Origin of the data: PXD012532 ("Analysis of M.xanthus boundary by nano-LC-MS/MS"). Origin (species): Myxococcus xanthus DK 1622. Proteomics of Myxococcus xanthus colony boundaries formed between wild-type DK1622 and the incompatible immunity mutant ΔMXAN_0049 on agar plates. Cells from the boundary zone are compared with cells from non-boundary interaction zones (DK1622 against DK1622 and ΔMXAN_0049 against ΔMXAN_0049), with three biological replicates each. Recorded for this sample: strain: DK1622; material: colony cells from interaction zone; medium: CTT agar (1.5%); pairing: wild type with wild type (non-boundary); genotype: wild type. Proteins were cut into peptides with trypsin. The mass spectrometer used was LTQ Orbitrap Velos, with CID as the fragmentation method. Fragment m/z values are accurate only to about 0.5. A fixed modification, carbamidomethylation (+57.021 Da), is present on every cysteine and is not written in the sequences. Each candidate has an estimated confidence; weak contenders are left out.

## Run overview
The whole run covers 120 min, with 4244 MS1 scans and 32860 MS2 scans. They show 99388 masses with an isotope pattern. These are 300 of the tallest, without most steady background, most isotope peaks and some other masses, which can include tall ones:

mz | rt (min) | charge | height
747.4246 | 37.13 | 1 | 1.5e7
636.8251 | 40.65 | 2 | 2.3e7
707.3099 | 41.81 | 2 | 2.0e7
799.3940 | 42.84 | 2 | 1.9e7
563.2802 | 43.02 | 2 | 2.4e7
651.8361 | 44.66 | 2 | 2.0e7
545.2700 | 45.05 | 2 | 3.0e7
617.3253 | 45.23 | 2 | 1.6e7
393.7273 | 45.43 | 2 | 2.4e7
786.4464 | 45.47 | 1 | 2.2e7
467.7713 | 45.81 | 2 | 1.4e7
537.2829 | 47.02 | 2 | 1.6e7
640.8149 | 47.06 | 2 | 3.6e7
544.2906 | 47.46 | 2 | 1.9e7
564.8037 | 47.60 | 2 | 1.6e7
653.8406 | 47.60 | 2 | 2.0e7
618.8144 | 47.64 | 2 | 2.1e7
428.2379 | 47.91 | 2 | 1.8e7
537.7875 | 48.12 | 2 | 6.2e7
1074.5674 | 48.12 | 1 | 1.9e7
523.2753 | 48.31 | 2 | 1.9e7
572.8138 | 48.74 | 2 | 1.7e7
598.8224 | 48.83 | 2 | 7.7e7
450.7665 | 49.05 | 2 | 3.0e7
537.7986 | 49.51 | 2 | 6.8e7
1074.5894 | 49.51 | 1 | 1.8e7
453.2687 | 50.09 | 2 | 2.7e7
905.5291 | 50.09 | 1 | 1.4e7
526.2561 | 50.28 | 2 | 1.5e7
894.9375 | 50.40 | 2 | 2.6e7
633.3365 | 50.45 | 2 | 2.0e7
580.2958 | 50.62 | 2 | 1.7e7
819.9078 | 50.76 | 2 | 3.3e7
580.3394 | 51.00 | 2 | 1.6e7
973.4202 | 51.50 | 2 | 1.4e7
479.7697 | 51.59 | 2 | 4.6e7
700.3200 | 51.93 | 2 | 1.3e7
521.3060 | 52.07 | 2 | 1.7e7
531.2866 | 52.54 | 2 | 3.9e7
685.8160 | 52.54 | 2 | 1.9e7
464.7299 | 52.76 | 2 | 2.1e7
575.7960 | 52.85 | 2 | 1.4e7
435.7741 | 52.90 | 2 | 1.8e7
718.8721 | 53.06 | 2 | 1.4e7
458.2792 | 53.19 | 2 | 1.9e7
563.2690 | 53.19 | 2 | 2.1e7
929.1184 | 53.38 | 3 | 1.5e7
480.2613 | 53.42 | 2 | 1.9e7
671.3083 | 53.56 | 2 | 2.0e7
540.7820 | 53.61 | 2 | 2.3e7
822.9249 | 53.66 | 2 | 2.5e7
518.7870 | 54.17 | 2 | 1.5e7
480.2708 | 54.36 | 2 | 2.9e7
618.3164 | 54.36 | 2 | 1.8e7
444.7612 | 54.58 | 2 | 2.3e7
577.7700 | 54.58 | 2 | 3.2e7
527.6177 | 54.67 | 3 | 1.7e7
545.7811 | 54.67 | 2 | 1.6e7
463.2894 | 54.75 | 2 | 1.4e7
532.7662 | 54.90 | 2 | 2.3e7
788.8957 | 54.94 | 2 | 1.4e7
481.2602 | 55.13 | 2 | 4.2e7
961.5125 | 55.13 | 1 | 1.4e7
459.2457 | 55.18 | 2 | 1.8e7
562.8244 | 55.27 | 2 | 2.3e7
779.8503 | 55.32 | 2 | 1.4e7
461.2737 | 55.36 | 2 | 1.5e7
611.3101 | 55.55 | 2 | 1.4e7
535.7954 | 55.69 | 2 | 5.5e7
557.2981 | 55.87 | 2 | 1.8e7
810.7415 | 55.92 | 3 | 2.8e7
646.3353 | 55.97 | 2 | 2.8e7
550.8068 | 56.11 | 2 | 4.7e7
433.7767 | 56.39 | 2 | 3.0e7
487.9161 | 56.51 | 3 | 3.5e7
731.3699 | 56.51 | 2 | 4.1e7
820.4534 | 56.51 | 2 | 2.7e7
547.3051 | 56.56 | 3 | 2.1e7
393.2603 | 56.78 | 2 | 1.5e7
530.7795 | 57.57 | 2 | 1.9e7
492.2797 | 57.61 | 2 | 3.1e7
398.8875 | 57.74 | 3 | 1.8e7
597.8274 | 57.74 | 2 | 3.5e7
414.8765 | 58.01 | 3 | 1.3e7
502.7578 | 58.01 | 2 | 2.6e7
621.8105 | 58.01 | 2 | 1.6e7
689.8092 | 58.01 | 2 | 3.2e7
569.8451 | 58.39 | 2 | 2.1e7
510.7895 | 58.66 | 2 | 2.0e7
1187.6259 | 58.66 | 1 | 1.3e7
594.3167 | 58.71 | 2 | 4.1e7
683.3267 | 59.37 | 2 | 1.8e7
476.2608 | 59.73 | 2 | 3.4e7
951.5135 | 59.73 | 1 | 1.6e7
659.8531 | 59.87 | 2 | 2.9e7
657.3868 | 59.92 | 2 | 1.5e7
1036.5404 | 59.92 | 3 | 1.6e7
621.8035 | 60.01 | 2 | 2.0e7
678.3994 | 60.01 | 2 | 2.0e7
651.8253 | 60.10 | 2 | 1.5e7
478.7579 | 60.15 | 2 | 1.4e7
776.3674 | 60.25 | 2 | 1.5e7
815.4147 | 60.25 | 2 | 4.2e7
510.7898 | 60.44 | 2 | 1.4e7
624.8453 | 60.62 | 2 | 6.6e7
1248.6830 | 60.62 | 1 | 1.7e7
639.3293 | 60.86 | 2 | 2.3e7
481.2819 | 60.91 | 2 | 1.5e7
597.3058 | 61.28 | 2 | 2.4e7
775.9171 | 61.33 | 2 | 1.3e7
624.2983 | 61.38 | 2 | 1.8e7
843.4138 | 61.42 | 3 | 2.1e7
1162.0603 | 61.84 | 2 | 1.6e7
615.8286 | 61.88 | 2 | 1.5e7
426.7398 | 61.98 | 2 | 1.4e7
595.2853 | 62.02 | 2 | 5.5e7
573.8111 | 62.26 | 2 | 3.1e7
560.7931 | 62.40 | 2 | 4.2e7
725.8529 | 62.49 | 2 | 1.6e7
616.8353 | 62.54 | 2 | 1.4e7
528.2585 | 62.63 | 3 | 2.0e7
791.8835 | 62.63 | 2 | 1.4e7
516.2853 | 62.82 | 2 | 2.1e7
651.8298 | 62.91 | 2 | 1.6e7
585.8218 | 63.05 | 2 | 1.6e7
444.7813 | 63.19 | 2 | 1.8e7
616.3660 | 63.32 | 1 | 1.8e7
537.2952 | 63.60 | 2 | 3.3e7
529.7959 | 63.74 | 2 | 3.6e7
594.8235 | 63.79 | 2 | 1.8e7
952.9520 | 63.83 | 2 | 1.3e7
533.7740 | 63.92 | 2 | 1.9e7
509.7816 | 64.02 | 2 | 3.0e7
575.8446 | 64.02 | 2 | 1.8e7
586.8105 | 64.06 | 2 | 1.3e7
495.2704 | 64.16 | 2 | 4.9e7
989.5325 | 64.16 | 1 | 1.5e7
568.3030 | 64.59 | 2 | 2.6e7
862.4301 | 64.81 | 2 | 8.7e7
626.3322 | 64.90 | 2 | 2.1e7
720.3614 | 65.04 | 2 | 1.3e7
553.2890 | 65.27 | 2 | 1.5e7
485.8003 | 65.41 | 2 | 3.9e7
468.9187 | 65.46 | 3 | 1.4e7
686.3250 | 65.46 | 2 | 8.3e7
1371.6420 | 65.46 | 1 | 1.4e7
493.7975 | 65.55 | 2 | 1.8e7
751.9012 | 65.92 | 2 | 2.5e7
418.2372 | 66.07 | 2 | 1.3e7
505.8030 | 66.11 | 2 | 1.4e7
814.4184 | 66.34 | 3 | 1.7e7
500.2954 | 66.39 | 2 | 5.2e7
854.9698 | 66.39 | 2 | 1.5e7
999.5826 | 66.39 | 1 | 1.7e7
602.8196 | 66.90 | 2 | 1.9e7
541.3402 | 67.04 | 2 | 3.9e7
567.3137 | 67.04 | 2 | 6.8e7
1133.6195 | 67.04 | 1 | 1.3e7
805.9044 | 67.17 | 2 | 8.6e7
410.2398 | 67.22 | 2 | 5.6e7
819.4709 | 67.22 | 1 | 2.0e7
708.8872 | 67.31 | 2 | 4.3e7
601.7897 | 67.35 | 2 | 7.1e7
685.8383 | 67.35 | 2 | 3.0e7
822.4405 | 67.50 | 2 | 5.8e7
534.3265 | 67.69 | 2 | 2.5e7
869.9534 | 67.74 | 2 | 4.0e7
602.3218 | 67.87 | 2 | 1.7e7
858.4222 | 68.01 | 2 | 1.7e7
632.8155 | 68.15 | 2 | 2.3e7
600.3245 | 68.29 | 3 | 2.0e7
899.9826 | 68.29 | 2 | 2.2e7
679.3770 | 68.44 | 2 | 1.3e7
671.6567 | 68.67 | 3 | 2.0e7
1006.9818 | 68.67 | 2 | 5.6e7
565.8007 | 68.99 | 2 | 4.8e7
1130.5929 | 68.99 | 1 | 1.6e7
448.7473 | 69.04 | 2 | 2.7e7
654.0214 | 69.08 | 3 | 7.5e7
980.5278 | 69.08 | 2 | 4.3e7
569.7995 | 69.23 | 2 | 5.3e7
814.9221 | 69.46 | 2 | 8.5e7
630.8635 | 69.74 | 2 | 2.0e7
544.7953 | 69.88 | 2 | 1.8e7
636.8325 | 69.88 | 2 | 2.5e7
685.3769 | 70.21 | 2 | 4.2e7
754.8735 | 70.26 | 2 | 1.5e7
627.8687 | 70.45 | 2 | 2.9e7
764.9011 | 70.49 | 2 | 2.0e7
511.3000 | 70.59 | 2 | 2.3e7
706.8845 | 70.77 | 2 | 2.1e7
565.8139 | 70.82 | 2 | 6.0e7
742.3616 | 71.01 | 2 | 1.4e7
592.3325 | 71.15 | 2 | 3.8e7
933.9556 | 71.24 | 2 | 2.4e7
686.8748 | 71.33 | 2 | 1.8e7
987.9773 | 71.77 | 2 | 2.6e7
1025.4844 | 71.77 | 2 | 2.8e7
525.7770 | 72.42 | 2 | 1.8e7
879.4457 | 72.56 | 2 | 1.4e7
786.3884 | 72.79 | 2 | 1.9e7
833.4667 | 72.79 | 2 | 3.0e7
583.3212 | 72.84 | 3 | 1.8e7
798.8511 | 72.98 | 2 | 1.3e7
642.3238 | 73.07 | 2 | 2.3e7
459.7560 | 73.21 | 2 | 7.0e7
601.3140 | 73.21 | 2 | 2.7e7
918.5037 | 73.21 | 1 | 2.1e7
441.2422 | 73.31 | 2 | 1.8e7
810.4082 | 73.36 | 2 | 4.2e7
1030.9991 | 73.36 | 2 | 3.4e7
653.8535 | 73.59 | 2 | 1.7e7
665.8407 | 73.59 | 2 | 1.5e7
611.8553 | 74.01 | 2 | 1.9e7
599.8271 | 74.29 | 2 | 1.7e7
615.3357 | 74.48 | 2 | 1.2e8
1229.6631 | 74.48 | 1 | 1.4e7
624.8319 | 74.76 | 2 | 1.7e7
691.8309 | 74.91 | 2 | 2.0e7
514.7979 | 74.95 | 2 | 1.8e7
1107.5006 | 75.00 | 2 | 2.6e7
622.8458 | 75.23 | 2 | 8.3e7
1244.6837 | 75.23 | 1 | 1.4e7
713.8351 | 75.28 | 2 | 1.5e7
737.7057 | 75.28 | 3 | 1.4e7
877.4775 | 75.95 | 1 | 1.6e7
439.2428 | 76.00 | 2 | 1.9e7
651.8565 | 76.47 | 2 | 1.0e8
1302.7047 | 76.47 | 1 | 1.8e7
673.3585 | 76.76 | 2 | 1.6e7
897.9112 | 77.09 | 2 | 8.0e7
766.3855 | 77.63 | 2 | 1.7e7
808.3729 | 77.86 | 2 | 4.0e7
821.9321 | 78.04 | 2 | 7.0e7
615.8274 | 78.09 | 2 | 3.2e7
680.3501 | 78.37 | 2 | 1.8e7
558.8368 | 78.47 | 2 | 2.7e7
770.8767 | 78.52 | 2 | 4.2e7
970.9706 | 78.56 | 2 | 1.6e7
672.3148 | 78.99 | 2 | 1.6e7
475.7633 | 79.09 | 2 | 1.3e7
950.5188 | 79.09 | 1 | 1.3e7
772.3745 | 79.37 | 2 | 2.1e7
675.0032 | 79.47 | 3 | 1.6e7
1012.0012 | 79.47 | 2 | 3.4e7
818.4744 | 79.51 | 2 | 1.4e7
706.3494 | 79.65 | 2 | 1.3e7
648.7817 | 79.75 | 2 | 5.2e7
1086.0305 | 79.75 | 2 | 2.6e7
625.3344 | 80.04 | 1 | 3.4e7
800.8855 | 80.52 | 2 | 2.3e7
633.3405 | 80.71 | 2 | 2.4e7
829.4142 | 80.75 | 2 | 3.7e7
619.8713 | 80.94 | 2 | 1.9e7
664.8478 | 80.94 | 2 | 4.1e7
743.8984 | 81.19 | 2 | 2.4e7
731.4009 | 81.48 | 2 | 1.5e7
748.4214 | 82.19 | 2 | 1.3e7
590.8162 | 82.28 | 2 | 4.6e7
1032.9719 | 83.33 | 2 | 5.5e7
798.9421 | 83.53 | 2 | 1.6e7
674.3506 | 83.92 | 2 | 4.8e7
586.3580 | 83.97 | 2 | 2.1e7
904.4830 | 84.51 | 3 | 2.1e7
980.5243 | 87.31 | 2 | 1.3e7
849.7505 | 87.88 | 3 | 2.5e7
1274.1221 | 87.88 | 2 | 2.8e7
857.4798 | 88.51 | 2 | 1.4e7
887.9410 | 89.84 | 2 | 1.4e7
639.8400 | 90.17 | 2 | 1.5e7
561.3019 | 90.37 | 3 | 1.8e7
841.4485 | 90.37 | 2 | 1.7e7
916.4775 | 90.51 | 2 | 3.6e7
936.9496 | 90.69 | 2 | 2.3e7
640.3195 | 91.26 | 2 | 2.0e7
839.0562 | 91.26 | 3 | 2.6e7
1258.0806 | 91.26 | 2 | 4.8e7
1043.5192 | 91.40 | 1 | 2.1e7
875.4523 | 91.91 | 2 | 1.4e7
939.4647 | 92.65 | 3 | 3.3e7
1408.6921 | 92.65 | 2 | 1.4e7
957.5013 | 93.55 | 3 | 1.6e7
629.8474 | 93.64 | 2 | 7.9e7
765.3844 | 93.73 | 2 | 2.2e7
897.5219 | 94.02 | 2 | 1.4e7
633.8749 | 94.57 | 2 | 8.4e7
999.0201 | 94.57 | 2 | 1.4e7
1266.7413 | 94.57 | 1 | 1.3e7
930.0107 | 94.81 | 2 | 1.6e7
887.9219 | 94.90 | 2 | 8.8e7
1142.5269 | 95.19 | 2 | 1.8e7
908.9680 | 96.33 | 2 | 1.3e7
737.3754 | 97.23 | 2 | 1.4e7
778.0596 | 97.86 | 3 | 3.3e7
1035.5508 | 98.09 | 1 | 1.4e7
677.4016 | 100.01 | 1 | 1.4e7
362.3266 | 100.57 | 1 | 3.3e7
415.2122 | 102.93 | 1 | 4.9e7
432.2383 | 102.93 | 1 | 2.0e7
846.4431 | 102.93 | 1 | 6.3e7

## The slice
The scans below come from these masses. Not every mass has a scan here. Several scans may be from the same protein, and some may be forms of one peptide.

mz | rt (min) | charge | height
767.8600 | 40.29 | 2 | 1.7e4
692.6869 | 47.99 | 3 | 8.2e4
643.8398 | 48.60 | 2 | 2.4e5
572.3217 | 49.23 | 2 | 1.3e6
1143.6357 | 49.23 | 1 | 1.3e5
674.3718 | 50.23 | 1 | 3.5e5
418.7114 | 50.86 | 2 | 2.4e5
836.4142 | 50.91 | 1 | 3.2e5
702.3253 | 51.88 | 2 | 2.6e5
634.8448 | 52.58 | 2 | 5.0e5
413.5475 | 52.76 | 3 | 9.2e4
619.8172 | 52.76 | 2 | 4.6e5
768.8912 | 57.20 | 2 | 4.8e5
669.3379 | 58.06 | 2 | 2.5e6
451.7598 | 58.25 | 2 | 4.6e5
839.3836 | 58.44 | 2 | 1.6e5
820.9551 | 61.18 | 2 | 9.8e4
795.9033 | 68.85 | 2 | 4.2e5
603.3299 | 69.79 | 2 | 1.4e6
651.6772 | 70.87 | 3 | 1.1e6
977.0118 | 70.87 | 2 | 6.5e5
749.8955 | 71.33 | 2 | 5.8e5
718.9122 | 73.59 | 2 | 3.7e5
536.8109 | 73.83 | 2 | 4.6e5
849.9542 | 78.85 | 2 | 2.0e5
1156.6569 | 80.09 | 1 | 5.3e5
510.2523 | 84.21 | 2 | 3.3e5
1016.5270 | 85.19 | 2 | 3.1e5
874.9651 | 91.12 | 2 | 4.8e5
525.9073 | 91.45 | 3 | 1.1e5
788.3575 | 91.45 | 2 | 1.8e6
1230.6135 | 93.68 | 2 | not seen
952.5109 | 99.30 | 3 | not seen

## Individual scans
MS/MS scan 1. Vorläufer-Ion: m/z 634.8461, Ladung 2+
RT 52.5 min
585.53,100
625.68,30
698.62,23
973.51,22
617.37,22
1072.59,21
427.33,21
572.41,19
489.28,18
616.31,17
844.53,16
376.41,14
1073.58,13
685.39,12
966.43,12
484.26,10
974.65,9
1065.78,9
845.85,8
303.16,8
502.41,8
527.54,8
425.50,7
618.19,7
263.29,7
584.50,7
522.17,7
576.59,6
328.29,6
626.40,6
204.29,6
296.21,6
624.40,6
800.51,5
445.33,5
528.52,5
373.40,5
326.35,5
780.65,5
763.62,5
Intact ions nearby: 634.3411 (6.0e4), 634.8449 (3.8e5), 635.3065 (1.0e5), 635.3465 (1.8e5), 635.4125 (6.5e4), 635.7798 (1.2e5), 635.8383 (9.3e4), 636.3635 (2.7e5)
Putative peptide: VPVENQLGEVGK, probability 99%
Protein: Acyl-CoA dehydrogenase (MXAN_5616, Q1D0R8)
Fragment annotation: 204.29 is y2; 296.21 is b3; 303.16 is y3; 425.50 is b4; 489.28 is y5; 522.17 is b5-NH3; 584.50 is y6-H2O; 585.53 is y11^2; 625.68 is precursor-H2O^2; 780.65 is b7; 844.53 is y8; 966.43 is b9; 973.51 is y9; 974.65 is y9 M+1; 1065.78 is b10; 1072.59 is y10; 1073.58 is y10 M+1

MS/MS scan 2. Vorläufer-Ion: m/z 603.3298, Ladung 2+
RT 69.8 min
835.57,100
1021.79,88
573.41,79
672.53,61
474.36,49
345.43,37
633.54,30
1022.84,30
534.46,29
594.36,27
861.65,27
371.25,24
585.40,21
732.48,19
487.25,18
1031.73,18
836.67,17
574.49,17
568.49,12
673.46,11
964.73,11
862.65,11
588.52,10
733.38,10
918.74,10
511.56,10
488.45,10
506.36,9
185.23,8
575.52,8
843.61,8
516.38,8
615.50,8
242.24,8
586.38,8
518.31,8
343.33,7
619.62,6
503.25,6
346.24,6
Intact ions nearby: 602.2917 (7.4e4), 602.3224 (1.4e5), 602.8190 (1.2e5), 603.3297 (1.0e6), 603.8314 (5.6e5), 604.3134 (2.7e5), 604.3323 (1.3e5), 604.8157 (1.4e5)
Putative peptide: ALGEYVVEGIR, probability 99%
Protein: Biotin carboxylase (BHS09_28855, A0AAE6KUX6)
Fragment annotation: 185.23 is b2; 242.24 is b3; 343.33 is a4; 345.43 is y3; 371.25 is b4; 474.36 is y4; 511.56 is y9^2; 516.38 is b5-H2O; 534.46 is b5; 573.41 is y5; 574.49 is y5 M+1; 594.36 is precursor-H2O^2; 615.50 is b6-H2O; 633.54 is b6; 672.53 is y6; 673.46 is y6 M+1; 732.48 is b7; 733.38 is b7 M+1; 835.57 is y7; 836.67 is y7 M+1; 843.61 is b8-H2O; 861.65 is b8; 862.65 is b8 M+1; 918.74 is b9; 964.73 is y8; 1021.79 is y9; 1022.84 is y9 M+1; 1031.73 is b10

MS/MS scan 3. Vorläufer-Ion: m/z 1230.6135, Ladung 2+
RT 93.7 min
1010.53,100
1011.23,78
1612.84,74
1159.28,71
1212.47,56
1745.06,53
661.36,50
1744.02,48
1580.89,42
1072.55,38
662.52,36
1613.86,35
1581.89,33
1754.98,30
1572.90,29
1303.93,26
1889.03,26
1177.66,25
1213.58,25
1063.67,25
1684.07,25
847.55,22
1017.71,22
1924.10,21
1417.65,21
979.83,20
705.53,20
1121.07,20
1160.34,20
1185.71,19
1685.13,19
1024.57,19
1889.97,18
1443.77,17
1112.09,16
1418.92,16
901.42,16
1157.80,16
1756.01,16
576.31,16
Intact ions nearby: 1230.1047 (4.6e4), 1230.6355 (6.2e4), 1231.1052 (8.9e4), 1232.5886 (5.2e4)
Putative peptide: AAPAEPPAAAPEALN(deam)ALASAVTGGGER, probability 20% / AAPAEPPAAAPEALNALASAVTGGGER with an M+1 precursor, probability 5%
Protein: Uncharacterized protein (MXAN_2598, Q1D956), if the peptide is right
Fragment annotation (top candidate): 576.31 is y6; 705.53 is b8; 847.55 is b10; 1011.23 is y22^2; 1017.71 is y11; 1185.71 is y13-H2O; 1443.77 is b16; 1924.10 is y21

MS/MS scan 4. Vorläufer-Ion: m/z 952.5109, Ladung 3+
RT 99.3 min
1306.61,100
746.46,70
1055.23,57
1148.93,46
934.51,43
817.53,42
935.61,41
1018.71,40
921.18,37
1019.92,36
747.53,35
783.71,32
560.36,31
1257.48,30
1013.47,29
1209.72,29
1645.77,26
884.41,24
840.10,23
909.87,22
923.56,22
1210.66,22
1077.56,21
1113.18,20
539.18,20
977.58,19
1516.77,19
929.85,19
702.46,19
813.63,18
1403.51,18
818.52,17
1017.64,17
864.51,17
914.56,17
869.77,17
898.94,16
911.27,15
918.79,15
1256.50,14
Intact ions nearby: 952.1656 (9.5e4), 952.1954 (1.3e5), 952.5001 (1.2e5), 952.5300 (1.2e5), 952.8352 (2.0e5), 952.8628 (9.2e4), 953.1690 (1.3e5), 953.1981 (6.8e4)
Putative peptide: DGLAHGGIVELPPEEAAALLAEAAGTNLR, probability 90%
Protein: Uncharacterized protein (MXAN_2598, Q1D956)
Fragment annotation: 560.36 is y5; 702.46 is y7; 840.10 is y17-H2O^2; 864.51 is b18^2; 884.41 is y9-H2O; 914.56 is y28^3; 921.18 is b19^2; 977.58 is b20^2; 1013.47 is b21^2; 1018.71 is y20^2; 1077.56 is b22^2; 1113.18 is b23^2; 1148.93 is b24^2; 1256.50 is b13

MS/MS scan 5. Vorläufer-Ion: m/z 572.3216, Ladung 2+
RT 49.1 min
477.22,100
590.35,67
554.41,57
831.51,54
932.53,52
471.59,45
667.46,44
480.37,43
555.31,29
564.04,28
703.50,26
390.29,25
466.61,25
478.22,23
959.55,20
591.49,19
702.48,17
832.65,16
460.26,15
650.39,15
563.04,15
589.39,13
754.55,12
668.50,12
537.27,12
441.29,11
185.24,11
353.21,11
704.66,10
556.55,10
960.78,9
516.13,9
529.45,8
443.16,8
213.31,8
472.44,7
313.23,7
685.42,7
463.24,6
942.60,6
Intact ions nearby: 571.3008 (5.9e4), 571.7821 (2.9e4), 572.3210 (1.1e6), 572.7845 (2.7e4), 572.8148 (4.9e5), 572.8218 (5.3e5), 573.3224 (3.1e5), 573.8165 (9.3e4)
Putative peptide: LAQQLLSNEK, probability 99%
Protein: Uncharacterized protein (MXAN_5816, Q1D070)
Fragment annotation: 185.24 is b2; 313.23 is b3; 390.29 is y3; 441.29 is b4; 460.26 is y4-NH3; 477.22 is y4; 478.22 is y4 M+1; 480.37 is y8^2; 516.13 is y9^2; 537.27 is b5-NH3; 554.41 is b5; 590.35 is y5; 591.49 is y5 M+1; 650.39 is b6-NH3; 667.46 is b6; 668.50 is b6 M+1; 685.42 is y6-H2O; 703.50 is y6; 704.66 is y6 M+1; 754.55 is b7; 831.51 is y7; 832.65 is y7 M+1; 942.60 is y8-NH3; 959.55 is y8

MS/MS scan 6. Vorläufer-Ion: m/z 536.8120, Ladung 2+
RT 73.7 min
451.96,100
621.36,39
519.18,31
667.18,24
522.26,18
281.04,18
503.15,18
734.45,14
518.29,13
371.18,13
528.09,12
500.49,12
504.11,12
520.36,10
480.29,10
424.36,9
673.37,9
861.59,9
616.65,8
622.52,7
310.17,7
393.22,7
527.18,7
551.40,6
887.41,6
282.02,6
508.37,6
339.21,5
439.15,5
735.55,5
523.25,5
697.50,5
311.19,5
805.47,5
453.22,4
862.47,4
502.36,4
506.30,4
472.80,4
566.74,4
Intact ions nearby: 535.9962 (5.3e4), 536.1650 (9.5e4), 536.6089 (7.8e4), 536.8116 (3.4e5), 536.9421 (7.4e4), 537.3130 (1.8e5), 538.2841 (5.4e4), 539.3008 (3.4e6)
Putative peptide: LGPALVEFAR, probability 99%
Protein: NAD dependent epimerase/dehydratase family (MXAN_0533, Q1DEX1)
Fragment annotation: 339.21 is b4; 393.22 is y3; 451.96 is y8^2; 480.29 is y9^2; 522.26 is y4; 523.25 is y4 M+1; 528.09 is precursor-H2O^2; 551.40 is b6; 621.36 is y5; 622.52 is y5 M+1; 734.45 is y6; 735.55 is y6 M+1; 805.47 is y7

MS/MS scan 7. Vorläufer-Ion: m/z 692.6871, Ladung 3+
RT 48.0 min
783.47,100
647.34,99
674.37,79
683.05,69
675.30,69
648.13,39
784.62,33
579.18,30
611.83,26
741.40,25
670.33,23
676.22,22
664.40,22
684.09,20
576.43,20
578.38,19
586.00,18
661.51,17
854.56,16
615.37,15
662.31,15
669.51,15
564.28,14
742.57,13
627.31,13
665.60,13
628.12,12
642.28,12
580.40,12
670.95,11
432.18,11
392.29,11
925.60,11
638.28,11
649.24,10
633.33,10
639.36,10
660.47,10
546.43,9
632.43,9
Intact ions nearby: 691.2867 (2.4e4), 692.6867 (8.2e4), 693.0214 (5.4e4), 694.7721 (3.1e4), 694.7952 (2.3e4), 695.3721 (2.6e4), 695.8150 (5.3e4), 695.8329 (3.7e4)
Putative peptide: AGARPGADTGPAEAAPAPTLER, probability 60%
Protein: Uncharacterized protein (MXAN_2598, Q1D956), if the peptide is right
Fragment annotation: 564.28 is b7-NH3; 576.43 is b13^2; 611.83 is y12^2 or b14^2; 615.37 is y5; 647.34 is b15^2; 783.47 is y7; 784.62 is y7 M+1; 854.56 is y8 or b10; 925.60 is y9

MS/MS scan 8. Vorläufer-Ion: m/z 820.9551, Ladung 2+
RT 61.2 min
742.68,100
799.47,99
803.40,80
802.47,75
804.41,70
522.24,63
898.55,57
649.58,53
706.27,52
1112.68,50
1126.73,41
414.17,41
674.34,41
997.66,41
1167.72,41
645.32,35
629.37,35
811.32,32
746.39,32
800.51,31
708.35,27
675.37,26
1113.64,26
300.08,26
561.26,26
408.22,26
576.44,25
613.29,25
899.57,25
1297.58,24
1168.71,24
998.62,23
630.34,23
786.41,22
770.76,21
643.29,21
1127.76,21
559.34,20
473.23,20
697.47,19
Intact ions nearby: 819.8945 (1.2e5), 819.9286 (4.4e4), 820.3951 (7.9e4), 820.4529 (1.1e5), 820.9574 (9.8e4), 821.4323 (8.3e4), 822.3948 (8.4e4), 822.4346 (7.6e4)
Putative peptide: unknown

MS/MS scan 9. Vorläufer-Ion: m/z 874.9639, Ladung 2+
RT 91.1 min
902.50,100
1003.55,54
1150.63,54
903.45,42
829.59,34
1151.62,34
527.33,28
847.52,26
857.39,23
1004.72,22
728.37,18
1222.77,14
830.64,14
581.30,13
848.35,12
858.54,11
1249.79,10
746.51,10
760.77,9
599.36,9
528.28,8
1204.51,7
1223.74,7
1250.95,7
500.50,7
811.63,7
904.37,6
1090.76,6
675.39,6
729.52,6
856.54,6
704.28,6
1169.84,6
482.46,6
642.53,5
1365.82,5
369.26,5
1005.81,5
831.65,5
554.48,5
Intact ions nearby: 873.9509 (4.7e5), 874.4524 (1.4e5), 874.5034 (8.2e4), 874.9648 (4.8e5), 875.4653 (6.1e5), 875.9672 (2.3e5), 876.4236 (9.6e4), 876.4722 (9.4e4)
Putative peptide: LGTLDVFTPYDPAALR, probability 90%
Protein: Acyl-CoA dehydrogenase (MXAN_5616, Q1D0R8)
Fragment annotation: 482.46 is b5-H2O; 500.50 is b5; 527.33 is y5; 528.28 is y5 M+1; 581.30 is b6-H2O; 599.36 is b6; 642.53 is y6; 728.37 is b7-H2O; 729.52 is b7-H2O M+1; 746.51 is b7; 829.59 is b8-H2O; 830.64 is b8-H2O M+1; 847.52 is b8; 848.35 is b8 M+1; 902.50 is y8; 903.45 is y8 M+1; 1003.55 is y9; 1004.72 is y9 M+1; 1150.63 is y10; 1151.62 is y10 M+1; 1204.51 is b11-H2O; 1222.77 is b11; 1223.74 is b11 M+1; 1249.79 is y11; 1250.95 is y11 M+1

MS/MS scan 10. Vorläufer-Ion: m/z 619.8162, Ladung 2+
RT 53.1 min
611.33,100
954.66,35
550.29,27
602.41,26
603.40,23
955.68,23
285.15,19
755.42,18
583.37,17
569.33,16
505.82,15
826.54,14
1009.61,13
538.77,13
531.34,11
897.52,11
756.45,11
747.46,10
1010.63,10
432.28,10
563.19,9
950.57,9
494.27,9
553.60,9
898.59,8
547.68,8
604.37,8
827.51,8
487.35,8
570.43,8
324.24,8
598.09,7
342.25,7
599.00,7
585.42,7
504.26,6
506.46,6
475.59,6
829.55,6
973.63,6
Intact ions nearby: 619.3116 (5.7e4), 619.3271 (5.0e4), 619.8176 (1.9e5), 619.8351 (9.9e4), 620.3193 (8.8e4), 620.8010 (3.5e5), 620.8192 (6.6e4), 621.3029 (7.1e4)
Putative peptide: EVLAAWHQER, probability 99%
Protein: NAD dependent epimerase/dehydratase family (MXAN_0533, Q1DEX1)
Fragment annotation: 324.24 is b3-H2O; 342.25 is b3; 432.28 is y3; 505.82 is y8^2; 569.33 is y4; 570.43 is y4 M+1; 755.42 is y5; 756.45 is y5 M+1; 826.54 is y6; 827.51 is y6 M+1; 897.52 is y7; 1010.63 is y8

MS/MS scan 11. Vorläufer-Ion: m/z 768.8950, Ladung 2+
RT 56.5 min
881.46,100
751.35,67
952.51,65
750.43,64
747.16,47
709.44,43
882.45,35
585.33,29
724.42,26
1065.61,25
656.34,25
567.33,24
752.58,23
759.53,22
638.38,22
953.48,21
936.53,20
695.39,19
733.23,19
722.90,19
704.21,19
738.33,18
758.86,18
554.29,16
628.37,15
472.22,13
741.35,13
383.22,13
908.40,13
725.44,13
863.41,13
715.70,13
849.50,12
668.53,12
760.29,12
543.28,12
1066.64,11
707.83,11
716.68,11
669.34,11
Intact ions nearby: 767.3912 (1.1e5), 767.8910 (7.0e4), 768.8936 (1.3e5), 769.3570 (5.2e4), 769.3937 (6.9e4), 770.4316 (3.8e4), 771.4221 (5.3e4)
Putative peptide: ASAELLAPHVQHYT, probability 90%
Protein: NAD dependent epimerase/dehydratase family (MXAN_0533, Q1DEX1)
Fragment annotation: 472.22 is b5; 567.33 is b6-H2O; 585.33 is b6; 638.38 is b7-H2O; 656.34 is b7; 709.44 is b13^2; 863.41 is y7-H2O; 881.46 is y7; 882.45 is y7 M+1; 952.51 is y8; 953.48 is y8 M+1; 1065.61 is y9; 1066.64 is y9 M+1

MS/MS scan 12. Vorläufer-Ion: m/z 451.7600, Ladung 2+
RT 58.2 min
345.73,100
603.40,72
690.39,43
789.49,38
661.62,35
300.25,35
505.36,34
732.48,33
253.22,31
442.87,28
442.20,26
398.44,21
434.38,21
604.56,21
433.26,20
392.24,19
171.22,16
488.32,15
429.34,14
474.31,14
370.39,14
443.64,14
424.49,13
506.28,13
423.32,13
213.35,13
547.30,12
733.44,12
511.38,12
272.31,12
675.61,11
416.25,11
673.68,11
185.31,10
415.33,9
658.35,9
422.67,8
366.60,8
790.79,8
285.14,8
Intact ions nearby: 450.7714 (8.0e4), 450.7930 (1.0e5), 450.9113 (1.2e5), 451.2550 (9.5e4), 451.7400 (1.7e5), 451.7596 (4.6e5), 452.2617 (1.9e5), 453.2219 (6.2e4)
Putative peptide: LGAGVLGGMK, probability 99%
Protein: Acyl-CoA dehydrogenase (MXAN_5616, Q1D0R8)
Fragment annotation: 171.22 is b2; 253.22 is y5^2; 392.24 is y4; 398.44 is b5; 442.87 is precursor-H2O^2; 488.32 is y5-NH3; 505.36 is y5; 506.28 is y5 M+1; 511.38 is b6; 661.62 is y7; 732.48 is y8; 733.44 is y8 M+1; 789.49 is y9

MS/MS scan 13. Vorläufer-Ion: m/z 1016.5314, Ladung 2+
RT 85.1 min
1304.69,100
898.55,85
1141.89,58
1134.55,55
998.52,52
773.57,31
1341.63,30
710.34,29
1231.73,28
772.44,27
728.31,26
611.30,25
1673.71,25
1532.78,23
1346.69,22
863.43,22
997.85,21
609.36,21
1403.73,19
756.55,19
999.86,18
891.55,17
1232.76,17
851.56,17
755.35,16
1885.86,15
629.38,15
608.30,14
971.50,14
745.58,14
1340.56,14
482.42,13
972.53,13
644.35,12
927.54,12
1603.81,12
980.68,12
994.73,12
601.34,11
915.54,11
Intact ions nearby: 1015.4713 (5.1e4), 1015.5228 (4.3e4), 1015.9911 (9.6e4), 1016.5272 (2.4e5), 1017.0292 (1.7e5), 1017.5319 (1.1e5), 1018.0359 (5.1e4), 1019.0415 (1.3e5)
Putative peptide: SVEIAEVYDQPEALEVIK, probability 99%
Protein: inorganic diphosphatase (ppa, Q1D0V7)
Fragment annotation: 482.42 is b5-H2O; 601.34 is y5 or a6; 611.30 is b6-H2O; 629.38 is b6; 710.34 is b7-H2O; 728.31 is b7; 863.43 is a8; 891.55 is b8; 898.55 is y8; 1134.55 is b10; 1141.89 is y10; 1231.73 is b11; 1232.76 is b11 M+1; 1304.69 is y11; 1403.73 is y12; 1532.78 is y13; 1603.81 is y14; 1673.71 is b15; 1885.86 is b17

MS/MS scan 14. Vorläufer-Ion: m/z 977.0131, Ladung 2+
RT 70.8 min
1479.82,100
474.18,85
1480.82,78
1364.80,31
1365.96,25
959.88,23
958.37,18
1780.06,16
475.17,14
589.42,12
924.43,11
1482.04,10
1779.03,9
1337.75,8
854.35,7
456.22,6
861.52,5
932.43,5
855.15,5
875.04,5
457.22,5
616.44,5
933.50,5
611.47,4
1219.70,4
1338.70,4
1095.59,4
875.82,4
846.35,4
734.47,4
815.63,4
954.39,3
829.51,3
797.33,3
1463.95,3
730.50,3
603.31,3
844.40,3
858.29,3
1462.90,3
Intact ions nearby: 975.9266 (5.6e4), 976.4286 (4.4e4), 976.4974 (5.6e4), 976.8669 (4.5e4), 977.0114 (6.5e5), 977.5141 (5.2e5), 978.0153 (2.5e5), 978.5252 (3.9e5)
Putative peptide: VFNVRPGLIVGPDDPSDR, probability 90%
Protein: NAD dependent epimerase/dehydratase family (MXAN_0533, Q1DEX1)
Fragment annotation: 456.22 is y4-H2O; 474.18 is y4; 475.17 is y4 M+1; 589.42 is y5; 616.44 is b5; 858.29 is y8; 1095.59 is b10; 1337.75 is y13; 1338.70 is y13 M+1; 1364.80 is b13; 1365.96 is b13 M+1; 1462.90 is b14-NH3; 1463.95 is b14-NH3 M+1; 1479.82 is b14; 1480.82 is b14 M+1; 1779.03 is b17

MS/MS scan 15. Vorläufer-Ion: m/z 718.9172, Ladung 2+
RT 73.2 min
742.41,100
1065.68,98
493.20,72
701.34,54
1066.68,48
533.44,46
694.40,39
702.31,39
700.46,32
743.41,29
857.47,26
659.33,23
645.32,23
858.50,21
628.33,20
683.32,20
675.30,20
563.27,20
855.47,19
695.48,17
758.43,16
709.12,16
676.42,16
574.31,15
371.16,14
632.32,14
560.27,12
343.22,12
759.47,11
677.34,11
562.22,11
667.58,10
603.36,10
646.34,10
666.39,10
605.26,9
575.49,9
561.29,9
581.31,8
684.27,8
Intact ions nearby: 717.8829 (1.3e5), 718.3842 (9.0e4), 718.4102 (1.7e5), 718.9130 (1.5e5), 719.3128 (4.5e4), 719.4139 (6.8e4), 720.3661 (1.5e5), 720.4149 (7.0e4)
Putative peptide: EAGLPLLPGSPGTVK with an M+1 precursor, probability 90%
Protein: Biotin carboxylase (BHS09_28855, A0AAE6KUX6)
Fragment annotation: 343.22 is a4; 371.16 is b4; 533.44 is y11^2; 563.27 is b6-H2O; 581.31 is b6; 628.33 is y7-NH3; 645.32 is y7; 646.34 is y7 M+1; 666.39 is a7; 694.40 is b7; 695.48 is b7 M+1; 742.41 is y8; 743.41 is y8 M+1; 855.47 is y9; 1065.68 is y11; 1066.68 is y11 M+1

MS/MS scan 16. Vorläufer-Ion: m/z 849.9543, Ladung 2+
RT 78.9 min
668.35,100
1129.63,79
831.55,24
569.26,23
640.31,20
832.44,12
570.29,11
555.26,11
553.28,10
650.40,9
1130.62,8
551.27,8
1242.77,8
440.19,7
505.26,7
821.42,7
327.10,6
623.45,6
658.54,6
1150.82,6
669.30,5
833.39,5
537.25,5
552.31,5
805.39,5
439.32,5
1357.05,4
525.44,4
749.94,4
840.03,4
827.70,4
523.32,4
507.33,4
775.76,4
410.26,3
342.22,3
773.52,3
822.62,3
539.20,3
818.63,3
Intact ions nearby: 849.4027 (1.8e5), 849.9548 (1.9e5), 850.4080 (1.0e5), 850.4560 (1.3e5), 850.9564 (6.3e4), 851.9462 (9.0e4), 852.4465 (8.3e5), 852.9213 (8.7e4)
Putative peptide: LSAANLPSTADLEQLR, probability 90%
Protein: Uncharacterized protein (MXAN_5816, Q1D070)
Fragment annotation: 439.32 is b5-H2O; 440.19 is b5-NH3; 553.28 is b6-NH3; 640.31 is y5-H2O; 650.40 is b7-NH3; 658.54 is y5; 749.94 is y14^2; 773.52 is y6; 1129.63 is y10; 1130.62 is y10 M+1; 1242.77 is y11

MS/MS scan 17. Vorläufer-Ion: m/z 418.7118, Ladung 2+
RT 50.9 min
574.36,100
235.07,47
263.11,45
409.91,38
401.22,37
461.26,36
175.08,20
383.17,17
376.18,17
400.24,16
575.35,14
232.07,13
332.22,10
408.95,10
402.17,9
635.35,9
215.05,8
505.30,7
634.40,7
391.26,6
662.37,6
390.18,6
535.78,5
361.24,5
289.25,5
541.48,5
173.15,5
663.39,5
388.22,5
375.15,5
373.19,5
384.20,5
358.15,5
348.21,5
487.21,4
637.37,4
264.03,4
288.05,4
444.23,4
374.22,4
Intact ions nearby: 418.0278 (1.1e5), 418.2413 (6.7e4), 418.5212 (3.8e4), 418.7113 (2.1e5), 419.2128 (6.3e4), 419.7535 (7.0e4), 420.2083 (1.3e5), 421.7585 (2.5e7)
Putative peptide: DFLEANK, probability 95%
Protein: NAD dependent epimerase/dehydratase family (MXAN_0533, Q1DEX1)
Fragment annotation: 235.07 is a2; 263.11 is b2; 332.22 is y3; 348.21 is a3; 358.15 is b3-H2O; 361.24 is y6^2; 376.18 is b3; 409.91 is precursor-H2O^2; 444.23 is y4-NH3; 461.26 is y4; 487.21 is b4-H2O; 505.30 is b4; 574.36 is y5; 575.35 is y5 M+1; 662.37 is a6

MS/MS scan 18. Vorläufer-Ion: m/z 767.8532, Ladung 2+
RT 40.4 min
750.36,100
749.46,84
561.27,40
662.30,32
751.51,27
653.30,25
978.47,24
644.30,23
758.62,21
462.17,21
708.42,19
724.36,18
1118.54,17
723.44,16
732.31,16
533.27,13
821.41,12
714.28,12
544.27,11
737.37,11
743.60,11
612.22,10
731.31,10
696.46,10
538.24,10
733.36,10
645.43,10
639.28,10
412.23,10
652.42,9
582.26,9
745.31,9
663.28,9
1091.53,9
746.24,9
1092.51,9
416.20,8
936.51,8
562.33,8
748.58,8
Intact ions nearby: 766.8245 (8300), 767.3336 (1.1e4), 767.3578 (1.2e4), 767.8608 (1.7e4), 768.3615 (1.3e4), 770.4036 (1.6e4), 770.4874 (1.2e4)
Putative peptide: LGQGDKDAPDYEAR, probability 90%
Protein: Acyl-CoA dehydrogenase (MXAN_5616, Q1D0R8)
Fragment annotation: 538.24 is y4; 582.26 is b6-NH3; 653.30 is y5; 714.28 is b7; 732.31 is y6-H2O; 750.36 is y6; 751.51 is y6 M+1; 821.41 is y7; 936.51 is y8

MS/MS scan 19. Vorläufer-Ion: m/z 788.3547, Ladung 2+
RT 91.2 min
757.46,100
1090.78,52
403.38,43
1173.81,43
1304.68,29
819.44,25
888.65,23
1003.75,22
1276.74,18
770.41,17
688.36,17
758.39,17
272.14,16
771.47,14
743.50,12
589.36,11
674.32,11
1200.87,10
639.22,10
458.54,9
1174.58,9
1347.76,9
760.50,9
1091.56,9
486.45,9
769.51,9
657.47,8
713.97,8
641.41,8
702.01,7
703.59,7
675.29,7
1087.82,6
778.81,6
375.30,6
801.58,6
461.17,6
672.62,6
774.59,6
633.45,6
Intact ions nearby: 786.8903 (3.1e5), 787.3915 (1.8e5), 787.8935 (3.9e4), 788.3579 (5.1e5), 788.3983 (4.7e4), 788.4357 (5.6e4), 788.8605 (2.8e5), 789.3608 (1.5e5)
Putative peptide: VEAWSDMPAWMPR, probability 99%
Protein: NAD dependent epimerase/dehydratase family (MXAN_0533, Q1DEX1)
Fragment annotation: 272.14 is y2 or a3; 403.38 is y3; 458.54 is a4; 486.45 is b4; 589.36 is y4; 639.22 is y10^2; 674.32 is y11^2; 688.36 is b6; 757.46 is y6; 758.39 is y6 M+1; 801.58 is b7-H2O; 819.44 is b7; 888.65 is y7; 1003.75 is y8; 1090.78 is y9; 1173.81 is b10; 1276.74 is y10; 1304.68 is b11; 1347.76 is y11

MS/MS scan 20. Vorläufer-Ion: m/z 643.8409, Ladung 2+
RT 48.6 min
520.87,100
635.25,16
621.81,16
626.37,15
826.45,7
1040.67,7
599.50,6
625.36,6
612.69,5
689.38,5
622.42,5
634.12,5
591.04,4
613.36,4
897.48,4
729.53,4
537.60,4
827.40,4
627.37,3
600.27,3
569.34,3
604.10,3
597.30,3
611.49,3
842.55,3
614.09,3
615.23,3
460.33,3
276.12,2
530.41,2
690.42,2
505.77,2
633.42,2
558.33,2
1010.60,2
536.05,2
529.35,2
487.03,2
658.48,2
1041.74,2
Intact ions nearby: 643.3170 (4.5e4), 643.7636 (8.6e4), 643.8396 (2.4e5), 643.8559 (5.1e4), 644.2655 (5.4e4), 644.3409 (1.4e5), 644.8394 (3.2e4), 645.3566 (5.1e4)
Putative peptide: no confident match

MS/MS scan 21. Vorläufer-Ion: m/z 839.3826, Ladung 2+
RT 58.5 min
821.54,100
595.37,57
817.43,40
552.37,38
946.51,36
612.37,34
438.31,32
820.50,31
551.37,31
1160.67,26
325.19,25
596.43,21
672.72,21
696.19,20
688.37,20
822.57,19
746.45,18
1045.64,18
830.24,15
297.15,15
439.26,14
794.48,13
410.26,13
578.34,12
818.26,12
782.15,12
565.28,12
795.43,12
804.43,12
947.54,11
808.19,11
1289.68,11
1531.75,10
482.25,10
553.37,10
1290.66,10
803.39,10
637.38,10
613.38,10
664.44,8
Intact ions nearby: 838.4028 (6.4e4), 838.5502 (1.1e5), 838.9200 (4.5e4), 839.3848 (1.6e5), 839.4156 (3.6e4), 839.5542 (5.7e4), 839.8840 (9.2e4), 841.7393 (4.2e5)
Putative peptide: DATTEDVEEHYGALK, probability 99%
Protein: NAD dependent epimerase/dehydratase family (MXAN_0533, Q1DEX1)
Fragment annotation: 551.37 is y5; 688.37 is y6; 696.19 is y12^2; 746.45 is y13^2; 782.15 is y14^2; 817.43 is y7; 818.26 is y7 M+1; 830.24 is precursor-H2O^2; 946.51 is y8; 947.54 is y8 M+1; 1045.64 is y9; 1160.67 is y10; 1289.68 is y11; 1290.66 is y11 M+1; 1531.75 is b14

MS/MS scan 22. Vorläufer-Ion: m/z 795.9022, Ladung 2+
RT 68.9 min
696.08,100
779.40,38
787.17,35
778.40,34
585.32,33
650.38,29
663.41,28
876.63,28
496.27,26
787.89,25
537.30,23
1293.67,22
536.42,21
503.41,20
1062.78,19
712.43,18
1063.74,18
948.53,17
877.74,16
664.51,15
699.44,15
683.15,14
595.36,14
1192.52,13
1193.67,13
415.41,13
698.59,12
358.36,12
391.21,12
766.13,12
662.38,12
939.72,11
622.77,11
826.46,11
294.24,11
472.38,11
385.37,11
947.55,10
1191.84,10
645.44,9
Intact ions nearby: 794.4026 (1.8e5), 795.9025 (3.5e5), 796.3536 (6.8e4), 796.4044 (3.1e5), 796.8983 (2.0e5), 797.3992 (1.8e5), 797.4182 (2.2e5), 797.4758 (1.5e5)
Putative peptide: QGITEDAPLAVYEGK, probability 99%
Protein: Thioester reductase (TE) domain-containing protein (MXAN_5389, Q1D1D7)
Fragment annotation: 496.27 is y4; 595.36 is y5; 779.40 is y7; 787.17 is precursor-H2O^2; 876.63 is y8; 877.74 is y8 M+1; 947.55 is y9; 1062.78 is y10; 1191.84 is y11

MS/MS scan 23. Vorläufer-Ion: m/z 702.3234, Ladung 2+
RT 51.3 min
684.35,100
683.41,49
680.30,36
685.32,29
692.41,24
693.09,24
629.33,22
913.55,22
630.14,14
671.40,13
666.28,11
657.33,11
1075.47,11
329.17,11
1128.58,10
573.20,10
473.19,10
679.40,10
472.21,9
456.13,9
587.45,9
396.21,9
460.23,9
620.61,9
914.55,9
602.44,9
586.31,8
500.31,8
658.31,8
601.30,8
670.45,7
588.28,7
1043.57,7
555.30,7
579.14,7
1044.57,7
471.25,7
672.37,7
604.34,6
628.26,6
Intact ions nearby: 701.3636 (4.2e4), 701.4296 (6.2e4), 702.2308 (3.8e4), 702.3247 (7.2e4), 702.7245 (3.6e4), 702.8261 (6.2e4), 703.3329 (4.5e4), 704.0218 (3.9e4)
Putative peptide: LCEQAAEAAMPGR, probability 30%
Protein: NAD dependent epimerase/dehydratase family (MXAN_0533, Q1DEX1), if the peptide is right
Fragment annotation: 329.17 is y3; 460.23 is y4; 602.44 is y6 or b5; 1075.47 is b10

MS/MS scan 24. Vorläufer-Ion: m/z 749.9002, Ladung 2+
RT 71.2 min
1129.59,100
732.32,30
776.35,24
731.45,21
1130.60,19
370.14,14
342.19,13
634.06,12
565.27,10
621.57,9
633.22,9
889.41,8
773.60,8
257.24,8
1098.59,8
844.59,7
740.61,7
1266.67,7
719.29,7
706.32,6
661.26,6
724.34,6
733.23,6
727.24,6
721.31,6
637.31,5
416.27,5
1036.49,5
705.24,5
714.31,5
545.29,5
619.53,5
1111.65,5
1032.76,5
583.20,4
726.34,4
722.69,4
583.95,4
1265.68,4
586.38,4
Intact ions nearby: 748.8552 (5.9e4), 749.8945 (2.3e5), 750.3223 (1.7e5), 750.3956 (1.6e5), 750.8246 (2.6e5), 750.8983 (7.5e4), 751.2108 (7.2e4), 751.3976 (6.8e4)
Putative peptide: AANLPSTADLEQLR, probability 99%
Protein: Uncharacterized protein (MXAN_5816, Q1D070)
Fragment annotation: 257.24 is b3; 342.19 is a4; 370.14 is b4; 416.27 is y3; 545.29 is y4; 565.27 is y10^2; 637.31 is b7-H2O; 726.34 is b8; 773.60 is y6; 844.59 is y7; 1032.76 is y9; 1111.65 is y10-H2O; 1129.59 is y10; 1130.60 is y10 M+1

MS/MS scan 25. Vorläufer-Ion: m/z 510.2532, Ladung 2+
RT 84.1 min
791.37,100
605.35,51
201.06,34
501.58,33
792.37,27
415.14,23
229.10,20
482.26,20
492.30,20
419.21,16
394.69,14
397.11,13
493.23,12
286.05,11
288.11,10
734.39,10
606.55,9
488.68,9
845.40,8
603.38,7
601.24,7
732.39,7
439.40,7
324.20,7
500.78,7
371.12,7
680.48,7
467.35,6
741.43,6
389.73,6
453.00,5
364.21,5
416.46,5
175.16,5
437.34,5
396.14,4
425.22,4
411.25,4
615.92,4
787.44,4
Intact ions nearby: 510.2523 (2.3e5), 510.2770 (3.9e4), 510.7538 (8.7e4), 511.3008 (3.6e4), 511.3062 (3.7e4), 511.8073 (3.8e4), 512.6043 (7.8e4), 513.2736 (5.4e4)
Putative peptide: DLGEWMIR, probability 99%
Protein: Thioester reductase (TE) domain-containing protein (MXAN_5389, Q1D1D7)
Fragment annotation: 175.16 is y1; 201.06 is a2; 229.10 is b2; 286.05 is b3; 288.11 is y2; 396.14 is y6^2; 397.11 is b4-H2O; 415.14 is b4; 419.21 is y3; 501.58 is precursor-H2O^2; 601.24 is b5; 605.35 is y4; 732.39 is b6; 734.39 is y5; 791.37 is y6; 792.37 is y6 M+1; 845.40 is b7

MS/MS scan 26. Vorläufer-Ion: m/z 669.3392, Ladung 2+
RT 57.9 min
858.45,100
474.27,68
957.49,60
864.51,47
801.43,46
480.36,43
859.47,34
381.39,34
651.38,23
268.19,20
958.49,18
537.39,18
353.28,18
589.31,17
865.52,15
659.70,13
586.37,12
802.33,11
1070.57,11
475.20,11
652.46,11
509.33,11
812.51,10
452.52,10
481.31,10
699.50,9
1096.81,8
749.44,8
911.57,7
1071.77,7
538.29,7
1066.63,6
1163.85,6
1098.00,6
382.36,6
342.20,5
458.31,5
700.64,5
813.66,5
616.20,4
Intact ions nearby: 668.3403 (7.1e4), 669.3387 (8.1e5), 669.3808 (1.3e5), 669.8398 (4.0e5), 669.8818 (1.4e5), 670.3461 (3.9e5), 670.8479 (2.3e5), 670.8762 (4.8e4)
Relative to scan 14, this peptide measures about 615.35 Da lighter. The peaks in common include scan 14's y4, y5 and y8. Shifted by that mass: scan 14's b10 to 480.36 (b5 here), b13 to 749.44 (b8 here), b14 to 864.51 (b9 here).
Putative peptide: PGLIVGPDDPSDR, probability 99%
Protein: NAD dependent epimerase/dehydratase family (MXAN_0533, Q1DEX1)
Fragment annotation: 268.19 is b3; 353.28 is a4; 381.39 is b4; 382.36 is b4 M+1; 452.52 is a5; 474.27 is y4; 475.20 is y4 M+1; 480.36 is b5; 481.31 is b5 M+1; 537.39 is b6; 538.29 is b6 M+1; 589.31 is y5; 749.44 is b8; 801.43 is y7; 802.33 is y7 M+1; 858.45 is y8; 859.47 is y8 M+1; 864.51 is b9; 865.52 is b9 M+1; 957.49 is y9; 958.49 is y9 M+1; 1070.57 is y10

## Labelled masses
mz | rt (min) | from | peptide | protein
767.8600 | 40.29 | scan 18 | LGQGDKDAPDYEAR | Acyl-CoA dehydrogenase (Q1D0R8)
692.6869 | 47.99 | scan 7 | AGARPGADTGPAEAAPAPTLER (uncertain) | Uncharacterized protein (Q1D956), if the peptide is right
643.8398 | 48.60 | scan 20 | unknown | -
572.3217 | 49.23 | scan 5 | LAQQLLSNEK | Uncharacterized protein (Q1D070)
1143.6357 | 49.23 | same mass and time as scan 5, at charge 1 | LAQQLLSNEK | Uncharacterized protein (Q1D070)
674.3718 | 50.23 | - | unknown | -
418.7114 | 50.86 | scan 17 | DFLEANK | NAD dependent epimerase/dehydratase family (Q1DEX1)
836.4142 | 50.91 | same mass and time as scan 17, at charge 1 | DFLEANK | NAD dependent epimerase/dehydratase family (Q1DEX1)
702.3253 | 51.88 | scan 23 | LCEQAAEAAMPGR (only a guess) | NAD dependent epimerase/dehydratase family (Q1DEX1), if the peptide is right
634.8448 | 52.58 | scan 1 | VPVENQLGEVGK | Acyl-CoA dehydrogenase (Q1D0R8)
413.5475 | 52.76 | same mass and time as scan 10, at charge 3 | EVLAAWHQER | NAD dependent epimerase/dehydratase family (Q1DEX1)
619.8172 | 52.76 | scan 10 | EVLAAWHQER | NAD dependent epimerase/dehydratase family (Q1DEX1)
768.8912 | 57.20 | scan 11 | ASAELLAPHVQHYT | NAD dependent epimerase/dehydratase family (Q1DEX1)
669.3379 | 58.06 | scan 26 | PGLIVGPDDPSDR | NAD dependent epimerase/dehydratase family (Q1DEX1)
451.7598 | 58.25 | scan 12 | LGAGVLGGMK | Acyl-CoA dehydrogenase (Q1D0R8)
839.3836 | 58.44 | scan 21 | DATTEDVEEHYGALK | NAD dependent epimerase/dehydratase family (Q1DEX1)
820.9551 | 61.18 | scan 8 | unknown | -
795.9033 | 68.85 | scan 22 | QGITEDAPLAVYEGK | Thioester reductase (TE) domain-containing protein (Q1D1D7)
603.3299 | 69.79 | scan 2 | ALGEYVVEGIR | Biotin carboxylase (A0AAE6KUX6)
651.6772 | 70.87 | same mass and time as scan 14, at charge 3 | VFNVRPGLIVGPDDPSDR | NAD dependent epimerase/dehydratase family (Q1DEX1)
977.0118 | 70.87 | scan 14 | VFNVRPGLIVGPDDPSDR | NAD dependent epimerase/dehydratase family (Q1DEX1)
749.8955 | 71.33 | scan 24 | AANLPSTADLEQLR | Uncharacterized protein (Q1D070)
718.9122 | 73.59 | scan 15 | EAGLPLLPGSPGTVK with an M+1 precursor | Biotin carboxylase (A0AAE6KUX6)
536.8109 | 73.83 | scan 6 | LGPALVEFAR | NAD dependent epimerase/dehydratase family (Q1DEX1)
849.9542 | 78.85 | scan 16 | LSAANLPSTADLEQLR | Uncharacterized protein (Q1D070)
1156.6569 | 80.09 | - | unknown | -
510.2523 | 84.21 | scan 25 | DLGEWMIR | Thioester reductase (TE) domain-containing protein (Q1D1D7)
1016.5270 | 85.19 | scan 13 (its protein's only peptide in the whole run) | SVEIAEVYDQPEALEVIK | ppa (rests on one peptide)
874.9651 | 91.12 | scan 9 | LGTLDVFTPYDPAALR | Acyl-CoA dehydrogenase (Q1D0R8)
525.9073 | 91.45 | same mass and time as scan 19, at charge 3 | VEAWSDMPAWMPR | NAD dependent epimerase/dehydratase family (Q1DEX1)
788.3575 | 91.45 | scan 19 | VEAWSDMPAWMPR | NAD dependent epimerase/dehydratase family (Q1DEX1)
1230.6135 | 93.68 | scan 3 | AAPAEPPAAAPEALN(deam)ALASAVTGGGER (only a guess) | Uncharacterized protein (Q1D956), if the peptide is right
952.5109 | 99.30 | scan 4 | DGLAHGGIVELPPEEAAALLAEAAGTNLR | Uncharacterized protein (Q1D956)

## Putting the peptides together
- Scans 1, 9, 12 and 18: 4 peptides of Acyl-CoA dehydrogenase (MXAN_5616, Q1D0R8). These scans cover residues 247-258, 274-283, 338-351 and 568-583 of its 601 residues.
- Scans 2 and 15: 2 peptides of Biotin carboxylase (BHS09_28855, A0AAE6KUX6). These scans cover residues 125-139 and 405-415 of its 461 residues.
- Scans 5, 16 and 24: 3 peptides of Uncharacterized protein (MXAN_5816, Q1D070). These scans cover residues 77-86 and 113-128 of its 156 residues.
- Scans 6, 10, 11, 14, 17, 19, 21 and 26: 8 peptides of NAD dependent epimerase/dehydratase family (MXAN_0533, Q1DEX1). These scans cover residues 61-70, 131-144, 171-185, 200-217, 278-284, 306-318 and 376-385 of its 391 residues. Scan 23 may belong here too.
- Scans 22 and 25: 2 peptides of Thioester reductase (TE) domain-containing protein (MXAN_5389, Q1D1D7). These scans cover residues 144-158 and 243-250 of its 377 residues.